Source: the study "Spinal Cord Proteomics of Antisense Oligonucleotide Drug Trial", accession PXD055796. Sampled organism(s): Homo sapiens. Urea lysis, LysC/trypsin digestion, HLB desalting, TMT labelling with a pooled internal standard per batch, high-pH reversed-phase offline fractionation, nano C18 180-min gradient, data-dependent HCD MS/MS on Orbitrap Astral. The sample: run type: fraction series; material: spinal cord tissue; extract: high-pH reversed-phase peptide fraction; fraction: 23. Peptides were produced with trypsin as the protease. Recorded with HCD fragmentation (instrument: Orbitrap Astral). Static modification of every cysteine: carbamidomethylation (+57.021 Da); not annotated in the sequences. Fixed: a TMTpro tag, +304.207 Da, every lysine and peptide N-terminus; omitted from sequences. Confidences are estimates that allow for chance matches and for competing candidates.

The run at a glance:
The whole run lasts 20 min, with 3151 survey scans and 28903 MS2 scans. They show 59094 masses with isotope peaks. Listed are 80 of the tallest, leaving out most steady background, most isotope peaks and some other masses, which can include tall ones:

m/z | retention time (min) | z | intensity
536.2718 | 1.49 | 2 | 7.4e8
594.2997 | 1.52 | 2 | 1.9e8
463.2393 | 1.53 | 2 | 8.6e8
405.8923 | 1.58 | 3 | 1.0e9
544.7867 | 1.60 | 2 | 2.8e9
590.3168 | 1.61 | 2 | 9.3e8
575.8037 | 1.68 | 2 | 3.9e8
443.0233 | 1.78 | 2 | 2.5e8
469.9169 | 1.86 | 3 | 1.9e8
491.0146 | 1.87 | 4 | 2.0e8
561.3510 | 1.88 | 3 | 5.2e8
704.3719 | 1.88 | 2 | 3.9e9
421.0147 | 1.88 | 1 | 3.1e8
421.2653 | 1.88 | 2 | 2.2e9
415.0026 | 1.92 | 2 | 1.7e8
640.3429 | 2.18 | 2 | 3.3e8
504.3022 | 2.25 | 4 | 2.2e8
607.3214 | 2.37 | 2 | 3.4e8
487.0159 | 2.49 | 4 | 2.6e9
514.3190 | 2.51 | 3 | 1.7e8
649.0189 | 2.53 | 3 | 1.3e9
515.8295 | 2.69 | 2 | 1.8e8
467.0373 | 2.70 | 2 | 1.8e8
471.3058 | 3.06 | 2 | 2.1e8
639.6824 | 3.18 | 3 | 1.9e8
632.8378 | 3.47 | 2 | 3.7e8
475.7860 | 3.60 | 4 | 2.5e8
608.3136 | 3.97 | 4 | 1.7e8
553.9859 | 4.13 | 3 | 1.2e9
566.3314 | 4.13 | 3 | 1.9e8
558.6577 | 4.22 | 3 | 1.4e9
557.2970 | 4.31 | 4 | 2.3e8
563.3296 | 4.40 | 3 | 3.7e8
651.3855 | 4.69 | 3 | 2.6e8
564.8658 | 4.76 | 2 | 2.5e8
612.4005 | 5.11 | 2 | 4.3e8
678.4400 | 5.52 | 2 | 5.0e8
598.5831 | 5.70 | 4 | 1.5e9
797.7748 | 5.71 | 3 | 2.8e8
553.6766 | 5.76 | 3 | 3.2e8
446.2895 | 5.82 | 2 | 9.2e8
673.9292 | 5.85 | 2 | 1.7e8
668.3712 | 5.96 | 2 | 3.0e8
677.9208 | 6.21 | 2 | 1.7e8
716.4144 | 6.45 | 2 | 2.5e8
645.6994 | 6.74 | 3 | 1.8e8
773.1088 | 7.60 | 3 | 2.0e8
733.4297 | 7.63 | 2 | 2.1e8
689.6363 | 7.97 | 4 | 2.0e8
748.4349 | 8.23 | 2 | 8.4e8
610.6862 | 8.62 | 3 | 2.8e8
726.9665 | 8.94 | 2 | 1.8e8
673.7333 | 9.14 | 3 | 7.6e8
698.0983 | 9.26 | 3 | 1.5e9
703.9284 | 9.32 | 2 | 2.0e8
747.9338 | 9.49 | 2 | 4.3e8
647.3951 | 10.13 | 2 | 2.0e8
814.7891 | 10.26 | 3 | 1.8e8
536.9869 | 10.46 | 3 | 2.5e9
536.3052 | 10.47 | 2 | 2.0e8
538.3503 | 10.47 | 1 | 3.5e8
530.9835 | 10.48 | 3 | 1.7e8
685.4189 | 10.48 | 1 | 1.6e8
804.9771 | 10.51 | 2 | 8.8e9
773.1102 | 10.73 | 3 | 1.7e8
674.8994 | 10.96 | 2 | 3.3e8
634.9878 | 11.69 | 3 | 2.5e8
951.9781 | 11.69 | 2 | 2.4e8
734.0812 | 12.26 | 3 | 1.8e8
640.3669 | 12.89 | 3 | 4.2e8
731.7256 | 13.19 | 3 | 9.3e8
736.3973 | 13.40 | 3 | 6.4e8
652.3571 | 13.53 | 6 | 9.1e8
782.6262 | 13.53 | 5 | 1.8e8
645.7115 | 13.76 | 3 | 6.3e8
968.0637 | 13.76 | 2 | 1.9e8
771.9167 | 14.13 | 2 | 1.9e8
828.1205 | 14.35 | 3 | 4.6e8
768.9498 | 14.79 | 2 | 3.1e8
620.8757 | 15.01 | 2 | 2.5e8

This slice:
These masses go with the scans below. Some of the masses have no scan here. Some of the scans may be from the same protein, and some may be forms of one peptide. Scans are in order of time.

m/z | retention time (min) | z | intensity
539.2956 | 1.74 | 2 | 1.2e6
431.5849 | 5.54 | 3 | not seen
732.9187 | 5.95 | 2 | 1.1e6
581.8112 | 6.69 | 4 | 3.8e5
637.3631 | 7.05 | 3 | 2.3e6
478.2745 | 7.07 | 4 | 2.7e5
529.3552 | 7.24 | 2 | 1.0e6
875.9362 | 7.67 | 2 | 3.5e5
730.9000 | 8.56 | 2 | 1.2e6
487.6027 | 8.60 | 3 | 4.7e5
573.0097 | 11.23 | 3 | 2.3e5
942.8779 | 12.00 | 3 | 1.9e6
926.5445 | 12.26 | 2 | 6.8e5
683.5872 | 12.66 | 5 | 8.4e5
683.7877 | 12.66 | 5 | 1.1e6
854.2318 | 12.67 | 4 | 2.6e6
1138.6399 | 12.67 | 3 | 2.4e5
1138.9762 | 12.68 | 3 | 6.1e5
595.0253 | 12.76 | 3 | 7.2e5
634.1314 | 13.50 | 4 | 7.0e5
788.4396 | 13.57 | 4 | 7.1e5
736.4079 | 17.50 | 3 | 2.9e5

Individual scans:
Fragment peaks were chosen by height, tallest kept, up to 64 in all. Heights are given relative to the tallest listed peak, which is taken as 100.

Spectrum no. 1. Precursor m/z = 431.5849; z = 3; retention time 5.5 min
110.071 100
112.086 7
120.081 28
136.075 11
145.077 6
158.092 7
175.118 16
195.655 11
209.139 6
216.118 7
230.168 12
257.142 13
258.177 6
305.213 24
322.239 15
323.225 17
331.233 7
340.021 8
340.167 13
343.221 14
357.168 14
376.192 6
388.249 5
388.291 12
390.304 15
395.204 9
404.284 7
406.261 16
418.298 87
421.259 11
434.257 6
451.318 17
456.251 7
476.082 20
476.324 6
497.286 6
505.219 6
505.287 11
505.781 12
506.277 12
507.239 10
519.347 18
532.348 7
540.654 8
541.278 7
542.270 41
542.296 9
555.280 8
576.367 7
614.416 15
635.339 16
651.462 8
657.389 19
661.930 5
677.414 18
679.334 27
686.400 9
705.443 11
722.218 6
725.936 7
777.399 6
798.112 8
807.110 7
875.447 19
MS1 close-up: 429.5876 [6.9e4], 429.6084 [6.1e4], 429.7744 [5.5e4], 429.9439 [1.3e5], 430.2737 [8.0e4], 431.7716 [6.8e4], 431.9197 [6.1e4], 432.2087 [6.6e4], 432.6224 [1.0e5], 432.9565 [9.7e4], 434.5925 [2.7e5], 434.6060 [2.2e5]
Peak labels:
  110.07 imm. H
  112.09 imm. R-17
  120.08 imm. F
  136.08 imm. Y
  158.09 y1-17
  175.12 y1
  305.21 whole tag
  340.17 y5^2
  390.30 a1
  395.20 y3
  418.30 b1
  505.22 internal HFYG
  542.27 y4
  614.42 b3
  679.33 y5
  875.45 y7
Peptide call: LPVHFYGR [almost certain]

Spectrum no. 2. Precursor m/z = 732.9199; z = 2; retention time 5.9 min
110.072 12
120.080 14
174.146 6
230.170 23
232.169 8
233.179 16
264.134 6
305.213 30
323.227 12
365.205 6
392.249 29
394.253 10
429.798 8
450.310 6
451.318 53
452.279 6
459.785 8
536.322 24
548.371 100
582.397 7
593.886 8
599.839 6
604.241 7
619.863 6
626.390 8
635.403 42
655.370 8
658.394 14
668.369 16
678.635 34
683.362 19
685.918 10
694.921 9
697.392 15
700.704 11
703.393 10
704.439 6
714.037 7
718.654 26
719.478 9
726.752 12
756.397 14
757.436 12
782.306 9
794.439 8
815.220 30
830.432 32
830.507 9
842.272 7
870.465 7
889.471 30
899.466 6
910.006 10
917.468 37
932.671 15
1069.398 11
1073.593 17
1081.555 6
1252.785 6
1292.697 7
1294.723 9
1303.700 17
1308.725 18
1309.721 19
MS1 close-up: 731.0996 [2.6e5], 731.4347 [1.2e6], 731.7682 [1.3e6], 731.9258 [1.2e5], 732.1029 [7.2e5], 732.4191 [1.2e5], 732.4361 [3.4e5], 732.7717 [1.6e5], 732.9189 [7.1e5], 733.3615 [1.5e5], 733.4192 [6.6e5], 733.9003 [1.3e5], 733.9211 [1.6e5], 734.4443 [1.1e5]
Peak labels:
  120.08 imm. F
  305.21 whole tag
  392.25 b1
  451.32 y1
  548.37 y2
  635.40 y3
  655.37 a4
  683.36 b4
  830.43 b5
  889.47 a6
  917.47 b6
  1073.59 y7
Peptide call: SSGFFSPK [almost certain]

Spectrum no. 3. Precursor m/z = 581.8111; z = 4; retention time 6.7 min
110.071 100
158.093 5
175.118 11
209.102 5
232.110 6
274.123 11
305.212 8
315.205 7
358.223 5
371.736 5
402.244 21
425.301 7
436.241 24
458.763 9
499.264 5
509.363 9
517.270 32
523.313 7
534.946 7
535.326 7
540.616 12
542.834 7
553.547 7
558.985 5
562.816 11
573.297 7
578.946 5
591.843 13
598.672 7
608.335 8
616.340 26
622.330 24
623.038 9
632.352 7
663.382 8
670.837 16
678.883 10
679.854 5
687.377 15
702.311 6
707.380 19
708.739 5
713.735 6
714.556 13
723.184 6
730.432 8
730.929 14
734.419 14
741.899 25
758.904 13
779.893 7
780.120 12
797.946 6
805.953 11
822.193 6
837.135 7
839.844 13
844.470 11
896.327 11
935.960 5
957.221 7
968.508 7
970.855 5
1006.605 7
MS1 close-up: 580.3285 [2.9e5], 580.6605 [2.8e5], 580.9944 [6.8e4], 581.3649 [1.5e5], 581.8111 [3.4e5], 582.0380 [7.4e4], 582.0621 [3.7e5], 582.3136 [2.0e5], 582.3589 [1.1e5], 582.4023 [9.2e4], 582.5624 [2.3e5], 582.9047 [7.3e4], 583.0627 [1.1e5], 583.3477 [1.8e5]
Peak labels:
  110.07 imm. H
  158.09 y1-17
  175.12 y1
  209.10 internal AH
  274.12 internal LC
  305.21 whole tag
  402.24 y4
  436.24 b5^2
  517.27 y5
  616.34 y6
  622.33 b8^2
  663.38 b3
  670.84 y13^2
  678.88 b9^2
  687.38 y7
  707.38 b10^2
  734.42 b4
  741.90 b11-18^2
Peptide call: INMAHLCVIGSHAVN[Deamidated]GVAR [almost certain]

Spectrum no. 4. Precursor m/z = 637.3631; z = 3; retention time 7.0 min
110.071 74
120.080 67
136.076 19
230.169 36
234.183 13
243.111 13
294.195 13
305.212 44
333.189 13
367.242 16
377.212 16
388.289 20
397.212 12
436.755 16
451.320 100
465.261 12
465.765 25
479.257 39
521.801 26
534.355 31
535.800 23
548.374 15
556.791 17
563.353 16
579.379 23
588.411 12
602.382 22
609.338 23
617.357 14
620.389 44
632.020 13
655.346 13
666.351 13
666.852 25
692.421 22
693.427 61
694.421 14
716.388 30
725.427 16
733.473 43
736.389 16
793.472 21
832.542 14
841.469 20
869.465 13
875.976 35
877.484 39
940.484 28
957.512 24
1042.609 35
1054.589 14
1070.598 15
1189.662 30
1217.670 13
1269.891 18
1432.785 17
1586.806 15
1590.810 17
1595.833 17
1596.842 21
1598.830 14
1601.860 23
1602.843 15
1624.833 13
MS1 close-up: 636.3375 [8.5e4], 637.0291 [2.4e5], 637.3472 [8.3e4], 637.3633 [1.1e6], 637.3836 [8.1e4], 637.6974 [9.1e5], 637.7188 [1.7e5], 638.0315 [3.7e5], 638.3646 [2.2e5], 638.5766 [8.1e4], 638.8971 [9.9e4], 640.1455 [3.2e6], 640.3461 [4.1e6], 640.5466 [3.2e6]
Peak labels:
  120.08 imm. F
  136.08 imm. Y
  305.21 whole tag
  377.21 b3^2
  451.32 y1
  479.26 b5^2
  535.80 b6^2
  579.38 y2
  609.34 b7^2
  666.35 b8^2
  693.43 y3
  716.39 y9-18^2
  725.43 a3
  736.39 b3-17
  940.48 b5-17
  957.51 b5
  1070.60 b6
  1189.66 a7
  1217.67 b7
Peptide call: RYEFGIFNQK [almost certain]

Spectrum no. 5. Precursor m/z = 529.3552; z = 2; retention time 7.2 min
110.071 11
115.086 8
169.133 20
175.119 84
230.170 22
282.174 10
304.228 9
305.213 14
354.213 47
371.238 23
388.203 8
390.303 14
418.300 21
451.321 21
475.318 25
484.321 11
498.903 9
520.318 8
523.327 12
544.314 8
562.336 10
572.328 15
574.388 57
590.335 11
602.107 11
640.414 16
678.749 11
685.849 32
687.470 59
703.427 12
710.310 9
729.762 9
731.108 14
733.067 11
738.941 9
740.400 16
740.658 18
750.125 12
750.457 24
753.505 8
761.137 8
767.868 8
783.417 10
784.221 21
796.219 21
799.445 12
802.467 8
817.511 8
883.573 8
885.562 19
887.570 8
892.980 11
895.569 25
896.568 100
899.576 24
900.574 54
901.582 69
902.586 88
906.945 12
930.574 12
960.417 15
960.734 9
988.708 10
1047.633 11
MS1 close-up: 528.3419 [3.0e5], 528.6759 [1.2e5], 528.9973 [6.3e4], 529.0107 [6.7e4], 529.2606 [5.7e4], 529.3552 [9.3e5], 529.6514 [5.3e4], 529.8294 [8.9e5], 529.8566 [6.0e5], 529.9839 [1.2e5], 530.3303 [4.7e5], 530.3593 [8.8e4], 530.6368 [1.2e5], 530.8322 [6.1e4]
Peak labels:
  175.12 y1
  305.21 whole tag
  354.21 y3-17
  371.24 y3
  390.30 a1
  418.30 b1
  475.32 b2
  484.32 y4
  574.39 b3
  640.41 y6
  687.47 b4
Peptide call: LGVLPVR [highly likely]

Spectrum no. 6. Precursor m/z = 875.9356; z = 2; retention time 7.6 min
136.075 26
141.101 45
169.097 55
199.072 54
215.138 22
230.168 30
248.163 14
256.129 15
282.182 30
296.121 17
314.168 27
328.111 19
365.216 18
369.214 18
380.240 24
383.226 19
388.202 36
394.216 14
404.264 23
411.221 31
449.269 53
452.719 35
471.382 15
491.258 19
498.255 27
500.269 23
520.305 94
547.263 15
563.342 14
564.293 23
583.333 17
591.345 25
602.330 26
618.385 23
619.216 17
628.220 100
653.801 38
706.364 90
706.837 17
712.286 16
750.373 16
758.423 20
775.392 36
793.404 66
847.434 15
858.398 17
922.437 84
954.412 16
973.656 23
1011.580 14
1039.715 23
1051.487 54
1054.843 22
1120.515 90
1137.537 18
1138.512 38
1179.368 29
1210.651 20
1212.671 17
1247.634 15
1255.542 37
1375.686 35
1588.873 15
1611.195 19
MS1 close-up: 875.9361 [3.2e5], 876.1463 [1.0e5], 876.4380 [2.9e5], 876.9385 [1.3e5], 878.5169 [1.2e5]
Peak labels:
  256.13 internal SPA
  282.18 internal PAI
  314.17 y3-18
  369.21 internal SPAI
  411.22 internal PAIE
  449.27 b2
  520.31 b3
  591.35 b4
  706.36 b5
  775.39 b6-18
  793.40 b6
  922.44 b7
  1051.49 b8
  1120.52 b9-18
  1138.51 b9
Peptide call: GSAADSEESPAIEAI [almost certain]

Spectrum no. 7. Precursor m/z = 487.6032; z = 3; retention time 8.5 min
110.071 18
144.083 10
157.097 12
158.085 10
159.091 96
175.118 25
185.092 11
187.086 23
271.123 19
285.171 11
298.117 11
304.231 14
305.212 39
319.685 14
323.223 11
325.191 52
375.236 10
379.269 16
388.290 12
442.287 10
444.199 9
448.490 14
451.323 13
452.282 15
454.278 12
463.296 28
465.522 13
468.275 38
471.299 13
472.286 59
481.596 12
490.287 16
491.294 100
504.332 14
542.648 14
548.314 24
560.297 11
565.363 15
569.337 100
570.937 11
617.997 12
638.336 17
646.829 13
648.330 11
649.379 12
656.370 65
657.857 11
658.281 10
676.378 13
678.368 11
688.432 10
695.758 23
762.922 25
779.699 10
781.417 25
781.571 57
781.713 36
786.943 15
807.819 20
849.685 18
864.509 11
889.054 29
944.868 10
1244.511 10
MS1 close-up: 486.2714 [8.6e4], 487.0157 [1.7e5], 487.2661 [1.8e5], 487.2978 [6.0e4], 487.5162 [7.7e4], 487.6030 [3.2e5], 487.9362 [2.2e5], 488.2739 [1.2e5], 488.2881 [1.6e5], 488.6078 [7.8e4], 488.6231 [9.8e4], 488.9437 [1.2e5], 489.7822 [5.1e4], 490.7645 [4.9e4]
Peak labels:
  159.09 imm. W
  175.12 y1
  285.17 y5^2
  305.21 whole tag
  319.69 y6-18^2
  375.24 y3
  454.28 y4-18
  463.30 a1
  472.29 y4
  481.60 prec-18^3
  491.29 b1
  569.34 y5
  649.38 a2
  656.37 y6
Peptide call: WWQSPPLSR [almost certain]

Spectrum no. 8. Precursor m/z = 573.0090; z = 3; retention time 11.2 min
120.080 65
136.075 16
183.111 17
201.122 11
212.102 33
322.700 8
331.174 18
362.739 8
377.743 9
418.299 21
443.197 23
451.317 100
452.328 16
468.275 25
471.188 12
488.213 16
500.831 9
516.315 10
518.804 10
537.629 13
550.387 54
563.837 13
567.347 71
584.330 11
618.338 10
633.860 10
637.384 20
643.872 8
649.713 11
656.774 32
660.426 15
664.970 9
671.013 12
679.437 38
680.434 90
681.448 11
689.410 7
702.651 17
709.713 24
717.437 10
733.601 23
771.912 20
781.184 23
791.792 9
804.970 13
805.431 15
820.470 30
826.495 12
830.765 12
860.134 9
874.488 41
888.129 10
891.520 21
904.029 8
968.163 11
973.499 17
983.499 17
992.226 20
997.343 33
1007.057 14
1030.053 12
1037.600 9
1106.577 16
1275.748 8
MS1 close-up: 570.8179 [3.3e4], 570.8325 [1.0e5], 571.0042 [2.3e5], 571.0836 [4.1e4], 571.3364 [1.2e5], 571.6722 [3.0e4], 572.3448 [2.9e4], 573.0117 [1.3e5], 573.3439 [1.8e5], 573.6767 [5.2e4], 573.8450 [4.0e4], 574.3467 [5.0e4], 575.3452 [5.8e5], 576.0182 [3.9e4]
Peak labels:
  120.08 imm. F
  136.08 imm. Y
  212.10 internal PN
  451.32 y1
  468.28 b1
  488.21 internal PNFE
  550.39 y2
  567.35 b2
  679.44 y3
  680.43 b3
  826.50 y4
  874.49 b5-17
  891.52 b5
  1037.60 y6
Peptide call: YVLPNFEVK [almost certain]

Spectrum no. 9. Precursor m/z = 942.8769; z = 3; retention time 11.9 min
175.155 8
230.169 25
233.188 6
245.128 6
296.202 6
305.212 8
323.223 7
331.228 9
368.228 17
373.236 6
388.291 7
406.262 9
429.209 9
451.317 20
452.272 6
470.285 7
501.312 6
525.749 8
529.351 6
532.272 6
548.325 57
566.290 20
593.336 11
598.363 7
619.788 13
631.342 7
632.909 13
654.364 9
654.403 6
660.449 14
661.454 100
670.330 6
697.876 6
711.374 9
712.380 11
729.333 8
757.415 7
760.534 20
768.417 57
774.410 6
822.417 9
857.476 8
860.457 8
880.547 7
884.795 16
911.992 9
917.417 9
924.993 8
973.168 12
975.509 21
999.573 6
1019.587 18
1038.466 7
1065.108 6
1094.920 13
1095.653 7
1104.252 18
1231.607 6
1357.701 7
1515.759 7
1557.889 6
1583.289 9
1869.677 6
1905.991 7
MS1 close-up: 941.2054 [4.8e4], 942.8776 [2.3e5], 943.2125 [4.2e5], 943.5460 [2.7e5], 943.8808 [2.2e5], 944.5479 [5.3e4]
Peak labels:
  245.13 internal PF
  305.21 whole tag
  331.23 y3^2
  406.26 b1
  451.32 y1
  532.27 internal PFSTV
  548.33 b4^2
  566.29 b2
  631.34 internal PFSTVV
  654.36 b6^2
  661.45 y3
  760.53 y4
  768.42 b8^2
  857.48 y13-18^2
  924.99 b11-18^2
  975.51 b12-18^2
  1095.65 b4
Peptide call: TCPKPDDLPFSTVVPLK [almost certain]

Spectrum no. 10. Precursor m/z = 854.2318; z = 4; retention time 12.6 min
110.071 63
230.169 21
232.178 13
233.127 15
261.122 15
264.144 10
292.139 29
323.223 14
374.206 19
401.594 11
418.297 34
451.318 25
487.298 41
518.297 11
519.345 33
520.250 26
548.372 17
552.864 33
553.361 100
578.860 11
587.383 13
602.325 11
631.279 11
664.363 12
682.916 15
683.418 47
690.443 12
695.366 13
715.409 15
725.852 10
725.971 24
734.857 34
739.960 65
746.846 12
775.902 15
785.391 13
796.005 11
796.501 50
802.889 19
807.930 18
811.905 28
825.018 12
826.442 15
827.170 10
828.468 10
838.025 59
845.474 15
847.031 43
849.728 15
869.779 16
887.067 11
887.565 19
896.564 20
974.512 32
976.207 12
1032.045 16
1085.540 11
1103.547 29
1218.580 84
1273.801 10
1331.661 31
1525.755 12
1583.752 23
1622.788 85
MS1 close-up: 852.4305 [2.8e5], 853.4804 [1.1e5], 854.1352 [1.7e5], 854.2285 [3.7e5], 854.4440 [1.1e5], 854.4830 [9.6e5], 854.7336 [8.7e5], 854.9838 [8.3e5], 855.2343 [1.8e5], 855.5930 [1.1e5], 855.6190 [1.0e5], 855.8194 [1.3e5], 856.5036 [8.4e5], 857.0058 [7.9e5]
Peak labels:
  110.07 imm. H
  233.13 internal PY-28
  261.12 internal PY
  292.14 internal PGH
  374.21 internal PYI
  418.30 b1
  487.30 y4
  519.35 b2
  520.25 internal PGHLD
  553.36 b5^2
  587.38 internal PGK
  602.33 y5
  683.42 b7^2
  715.41 y6
  725.85 y12-18^2
  734.86 y12^2
  739.96 b8^2
  796.50 b9^2
  802.89 y14-18^2
  811.91 y14^2
  826.44 y7-17
  838.03 b10-18^2
  847.03 b10^2
  849.73 prec-18^4
  887.57 b11-18^2
  896.56 b11^2
  974.51 y8
  1085.54 y9-18
  1103.55 y9
  1218.58 y10
  1331.66 y11
  1525.76 y13
  1622.79 y14
Peptide call: ITPGKPYILTVPGHLDEMQLDIQAR [almost certain]

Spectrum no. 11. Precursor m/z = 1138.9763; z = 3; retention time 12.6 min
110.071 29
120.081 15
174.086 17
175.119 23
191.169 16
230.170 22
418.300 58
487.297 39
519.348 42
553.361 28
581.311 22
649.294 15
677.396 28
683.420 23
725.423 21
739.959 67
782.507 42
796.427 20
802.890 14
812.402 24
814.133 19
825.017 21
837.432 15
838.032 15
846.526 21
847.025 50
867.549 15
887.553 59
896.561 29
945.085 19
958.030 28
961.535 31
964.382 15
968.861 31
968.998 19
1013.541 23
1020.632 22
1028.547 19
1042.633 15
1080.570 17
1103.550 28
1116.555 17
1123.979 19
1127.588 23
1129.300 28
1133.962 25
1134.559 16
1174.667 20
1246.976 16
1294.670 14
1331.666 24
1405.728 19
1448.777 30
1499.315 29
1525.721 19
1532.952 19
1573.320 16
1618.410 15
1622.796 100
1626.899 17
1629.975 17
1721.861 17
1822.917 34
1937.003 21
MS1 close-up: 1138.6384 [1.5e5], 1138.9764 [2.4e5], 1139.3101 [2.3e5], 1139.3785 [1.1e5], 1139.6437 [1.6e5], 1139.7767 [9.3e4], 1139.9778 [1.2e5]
Peak labels:
  110.07 imm. H
  175.12 y1
  418.30 b1
  487.30 y4
  519.35 b2
  553.36 b5^2
  649.29 internal PGHLDE
  683.42 b7^2
  739.96 b8^2
  802.89 y14-18^2
  838.03 b10-18^2
  847.03 b10^2
  887.55 b11-18^2
  896.56 b11^2
  945.09 b12^2
  1103.55 y9
  1331.67 y11
  1525.72 y13
  1622.80 y14
  1721.86 y15
  1822.92 y16
Peptide call: ITPGKPYILTVPGHLDEMQLDIQAR as its M+1 isotope [almost certain]

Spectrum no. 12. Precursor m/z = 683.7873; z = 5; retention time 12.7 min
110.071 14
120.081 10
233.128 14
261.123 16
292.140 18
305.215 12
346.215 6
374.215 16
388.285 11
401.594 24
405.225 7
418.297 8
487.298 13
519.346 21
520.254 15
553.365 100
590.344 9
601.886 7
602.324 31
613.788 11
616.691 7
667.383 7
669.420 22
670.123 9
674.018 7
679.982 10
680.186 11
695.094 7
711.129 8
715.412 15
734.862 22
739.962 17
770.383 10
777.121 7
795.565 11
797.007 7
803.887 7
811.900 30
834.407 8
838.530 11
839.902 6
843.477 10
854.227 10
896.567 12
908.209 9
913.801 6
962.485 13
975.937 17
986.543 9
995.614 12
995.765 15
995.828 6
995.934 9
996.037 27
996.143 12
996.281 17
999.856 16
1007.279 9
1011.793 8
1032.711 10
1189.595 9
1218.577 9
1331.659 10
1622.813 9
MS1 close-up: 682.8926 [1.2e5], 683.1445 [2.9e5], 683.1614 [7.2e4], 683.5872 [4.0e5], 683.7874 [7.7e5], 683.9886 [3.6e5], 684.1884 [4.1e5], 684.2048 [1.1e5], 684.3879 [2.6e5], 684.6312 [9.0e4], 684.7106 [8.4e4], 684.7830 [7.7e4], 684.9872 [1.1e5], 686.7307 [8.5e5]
Peak labels:
  110.07 imm. H
  233.13 internal PY-28
  261.12 internal PY
  292.14 internal PGH
  305.22 whole tag
  374.22 y3
  405.23 internal PGHL
  418.30 b1
  487.30 y4
  519.35 b2
  520.25 internal PGHLD
  553.37 b5^2
  601.89 b6^2
  602.32 y5
  679.98 prec-18^5
  680.19 prec-17^5
  695.09 b14^3
  715.41 y6
  734.86 y12^2
  739.96 b8^2
  811.90 y14^2
  838.53 b10-17^2
  843.48 y7
  854.23 prec^4
  896.57 b11^2
  1218.58 y10
  1331.66 y11
  1622.81 y14
Peptide call: ITPGKPYILTVPGHLDEMQLDIQAR as its M+1 isotope [almost certain]

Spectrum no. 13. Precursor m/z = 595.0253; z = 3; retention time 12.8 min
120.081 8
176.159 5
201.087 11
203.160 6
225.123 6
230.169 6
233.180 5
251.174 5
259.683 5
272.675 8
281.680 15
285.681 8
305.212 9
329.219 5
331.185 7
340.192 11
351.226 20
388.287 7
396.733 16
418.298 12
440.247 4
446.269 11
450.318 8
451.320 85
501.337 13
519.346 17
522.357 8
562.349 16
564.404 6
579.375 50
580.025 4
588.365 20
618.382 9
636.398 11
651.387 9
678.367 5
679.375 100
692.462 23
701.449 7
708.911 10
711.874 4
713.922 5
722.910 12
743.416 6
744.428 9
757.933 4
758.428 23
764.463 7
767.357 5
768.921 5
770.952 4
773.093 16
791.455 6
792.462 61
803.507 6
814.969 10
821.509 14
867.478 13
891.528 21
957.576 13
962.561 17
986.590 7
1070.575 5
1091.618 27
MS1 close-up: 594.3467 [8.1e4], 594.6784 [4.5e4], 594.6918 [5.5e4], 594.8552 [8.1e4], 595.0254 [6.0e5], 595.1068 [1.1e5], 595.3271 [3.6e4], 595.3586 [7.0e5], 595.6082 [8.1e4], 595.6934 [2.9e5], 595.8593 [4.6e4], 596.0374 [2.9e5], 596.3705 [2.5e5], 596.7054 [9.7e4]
Peak labels:
  201.09 internal AE
  281.68 y2-17^2
  305.21 whole tag
  418.30 b1
  451.32 y1
  501.34 b2-18
  519.35 b2
  562.35 y2-17
  579.38 y2
  651.39 a3
  679.38 b3
  692.46 y3
  764.46 a4
  792.46 b4
  821.51 y4
  891.53 b5
  962.56 b6
  1091.62 b7
Peptide call: LTCLVAELQK [almost certain]

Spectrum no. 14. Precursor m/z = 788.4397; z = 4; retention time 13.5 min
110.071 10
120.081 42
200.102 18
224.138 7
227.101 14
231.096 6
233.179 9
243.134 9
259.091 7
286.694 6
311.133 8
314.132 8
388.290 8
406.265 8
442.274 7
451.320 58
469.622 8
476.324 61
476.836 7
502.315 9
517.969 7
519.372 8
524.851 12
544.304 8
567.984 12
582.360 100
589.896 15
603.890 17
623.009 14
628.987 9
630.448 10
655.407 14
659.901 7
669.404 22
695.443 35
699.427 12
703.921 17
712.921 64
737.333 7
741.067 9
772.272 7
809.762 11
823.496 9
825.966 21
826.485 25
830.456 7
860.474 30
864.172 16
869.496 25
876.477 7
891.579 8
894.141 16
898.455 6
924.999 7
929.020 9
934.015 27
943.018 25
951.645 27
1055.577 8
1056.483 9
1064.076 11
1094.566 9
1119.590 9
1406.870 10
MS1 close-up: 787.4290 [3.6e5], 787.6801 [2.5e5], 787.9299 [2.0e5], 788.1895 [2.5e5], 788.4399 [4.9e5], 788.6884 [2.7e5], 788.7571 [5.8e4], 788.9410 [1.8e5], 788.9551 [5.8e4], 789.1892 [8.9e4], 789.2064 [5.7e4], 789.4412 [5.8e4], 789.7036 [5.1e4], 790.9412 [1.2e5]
Peak labels:
  120.08 imm. F
  200.10 internal AQ
  227.10 internal PE
  231.10 internal EE-28
  243.13 internal LE
  259.09 internal EE
  314.13 internal SPE
  406.27 b1
  451.32 y1
  476.32 b3^2
  524.85 b4^2
  582.36 y2
  603.89 b6^2
  669.40 b7^2
  695.44 y3
  703.92 b8-18^2
  712.92 b8^2
  823.50 y4
  825.97 b10^2
  860.47 b11-18^2
  869.50 b11^2
  898.46 y13-17^2
  934.02 b12-18^2
  943.02 b12^2
  951.65 b3
  1055.58 b14-17^2
  1064.08 b14^2
  1119.59 b15-18^2
Peptide call: TLKPGTMSPESFLEEAQIMK as its M+1 isotope [highly likely]

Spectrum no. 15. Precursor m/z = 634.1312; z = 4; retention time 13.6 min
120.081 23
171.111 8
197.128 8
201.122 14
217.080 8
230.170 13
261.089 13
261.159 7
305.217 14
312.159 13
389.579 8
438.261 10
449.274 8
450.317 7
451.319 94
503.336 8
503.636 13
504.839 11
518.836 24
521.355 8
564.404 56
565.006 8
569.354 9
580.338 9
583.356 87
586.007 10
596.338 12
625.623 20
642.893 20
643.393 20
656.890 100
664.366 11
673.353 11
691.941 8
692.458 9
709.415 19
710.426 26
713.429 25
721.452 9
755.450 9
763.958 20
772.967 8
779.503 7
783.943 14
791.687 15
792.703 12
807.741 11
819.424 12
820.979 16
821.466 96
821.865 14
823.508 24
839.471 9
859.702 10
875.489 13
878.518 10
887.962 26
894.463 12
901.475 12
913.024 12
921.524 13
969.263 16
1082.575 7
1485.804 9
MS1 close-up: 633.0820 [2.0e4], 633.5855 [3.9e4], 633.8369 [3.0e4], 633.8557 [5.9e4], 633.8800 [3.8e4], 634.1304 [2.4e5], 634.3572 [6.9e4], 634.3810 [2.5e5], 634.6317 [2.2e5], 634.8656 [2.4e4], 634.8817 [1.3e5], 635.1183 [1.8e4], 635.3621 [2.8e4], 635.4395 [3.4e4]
Peak labels:
  120.08 imm. F
  171.11 internal IG
  201.12 internal LS
  217.08 internal TD
  261.16 internal FL
  305.22 whole tag
  451.32 y1
  518.84 b4^2
  564.40 y2
  583.36 b5^2
  656.89 b6^2
  692.46 y3
  713.43 b7^2
  755.45 b8-17^2
  763.96 b8^2
  779.50 y4
  821.47 b9^2
  913.02 b11-17^2
  921.52 b11^2
Peptide call: KIGEEFLTDLSQLK [almost certain]

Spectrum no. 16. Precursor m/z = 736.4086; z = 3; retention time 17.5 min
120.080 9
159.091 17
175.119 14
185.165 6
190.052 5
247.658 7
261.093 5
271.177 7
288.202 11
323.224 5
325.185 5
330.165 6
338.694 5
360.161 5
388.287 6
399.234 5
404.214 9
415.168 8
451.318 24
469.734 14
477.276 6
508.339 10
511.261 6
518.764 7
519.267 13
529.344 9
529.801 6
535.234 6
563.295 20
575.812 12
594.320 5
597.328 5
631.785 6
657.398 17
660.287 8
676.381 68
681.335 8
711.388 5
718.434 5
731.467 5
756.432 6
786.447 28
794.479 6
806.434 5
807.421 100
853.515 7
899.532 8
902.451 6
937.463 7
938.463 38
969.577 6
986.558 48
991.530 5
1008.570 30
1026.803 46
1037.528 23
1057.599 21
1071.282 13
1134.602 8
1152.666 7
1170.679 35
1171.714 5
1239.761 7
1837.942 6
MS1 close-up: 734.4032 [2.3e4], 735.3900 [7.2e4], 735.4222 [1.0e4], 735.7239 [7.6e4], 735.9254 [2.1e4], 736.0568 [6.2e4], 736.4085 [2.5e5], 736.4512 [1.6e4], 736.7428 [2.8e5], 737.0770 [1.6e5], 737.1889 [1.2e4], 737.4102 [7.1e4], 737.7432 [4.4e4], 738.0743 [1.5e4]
Peak labels:
  175.12 y1
  271.18 y2-17
  288.20 y2
  330.17 internal SLE
  399.23 y3-17
  529.34 y4
  563.30 b2
  657.40 y5
  676.38 b3
  786.45 y6
  807.42 b4
  899.53 y7
  938.46 b5
  986.56 y8
  1037.53 b6
  1057.60 y9
  1152.67 y10-18
  1170.68 y10
Peptide call: EELMMVLASLEQLQIR [almost certain]

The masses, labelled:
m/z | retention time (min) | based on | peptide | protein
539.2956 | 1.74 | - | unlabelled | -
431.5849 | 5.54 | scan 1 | LPVHFYGR | PYGB
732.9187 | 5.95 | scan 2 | SSGFFSPK | PYGB (or a close relative)
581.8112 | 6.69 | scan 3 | INMAHLCVIGSHAVN[Deamidated]GVAR | PYGB
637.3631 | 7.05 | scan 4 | RYEFGIFNQK | PYGB (or a close relative)
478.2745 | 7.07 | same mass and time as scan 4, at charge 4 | RYEFGIFNQK | PYGB (or a close relative)
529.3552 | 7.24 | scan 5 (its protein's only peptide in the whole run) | LGVLPVR | ARHGEF10 (rests on one peptide)
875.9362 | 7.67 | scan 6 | GSAADSEESPAIEAI | ALAD
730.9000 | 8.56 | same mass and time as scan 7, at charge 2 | WWQSPPLSR | LAMA5
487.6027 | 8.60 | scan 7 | WWQSPPLSR | LAMA5
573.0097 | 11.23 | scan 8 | YVLPNFEVK | C4A (or a close relative)
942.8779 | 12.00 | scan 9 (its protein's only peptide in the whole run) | TCPKPDDLPFSTVVPLK | APOH (rests on one peptide)
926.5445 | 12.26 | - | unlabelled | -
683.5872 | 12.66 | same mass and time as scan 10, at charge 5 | ITPGKPYILTVPGHLDEMQLDIQAR | C4A (or a close relative)
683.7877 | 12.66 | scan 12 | ITPGKPYILTVPGHLDEMQLDIQAR as its M+1 isotope | C4A (or a close relative)
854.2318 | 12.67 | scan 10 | ITPGKPYILTVPGHLDEMQLDIQAR | C4A (or a close relative)
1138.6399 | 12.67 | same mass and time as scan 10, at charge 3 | ITPGKPYILTVPGHLDEMQLDIQAR | C4A (or a close relative)
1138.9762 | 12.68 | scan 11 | ITPGKPYILTVPGHLDEMQLDIQAR as its M+1 isotope | C4A (or a close relative)
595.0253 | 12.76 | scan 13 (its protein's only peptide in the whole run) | LTCLVAELQK | FYCO1 (rests on one peptide)
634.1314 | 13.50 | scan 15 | KIGEEFLTDLSQLK | PYGB
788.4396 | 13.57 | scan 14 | TLKPGTMSPESFLEEAQIMK as its M+1 isotope | -
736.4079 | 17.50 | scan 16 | EELMMVLASLEQLQIR | LAMA5

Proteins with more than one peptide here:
- Scans 1, 2, 3, 4 and 15: 5 peptides of Glycogen phosphorylase, brain form (PYGB, P11216). These scans cover residues 161-170, 199-206, 440-458, 507-520 and 747-754 of its 843 residues. 2 of the peptides could also come from a close relative.
- Scans 7 and 16: 2 peptides of Laminin subunit alpha-5 (LAMA5, O15230). These scans cover residues 127-135 and 1781-1796 of its 3695 residues.
- Scans 8, 10, 11 and 12: 2 peptides of Complement C4-A (C4A, P0C0L4). These scans cover residues 236-269 of its 1744 residues. Each could also come from a close relative.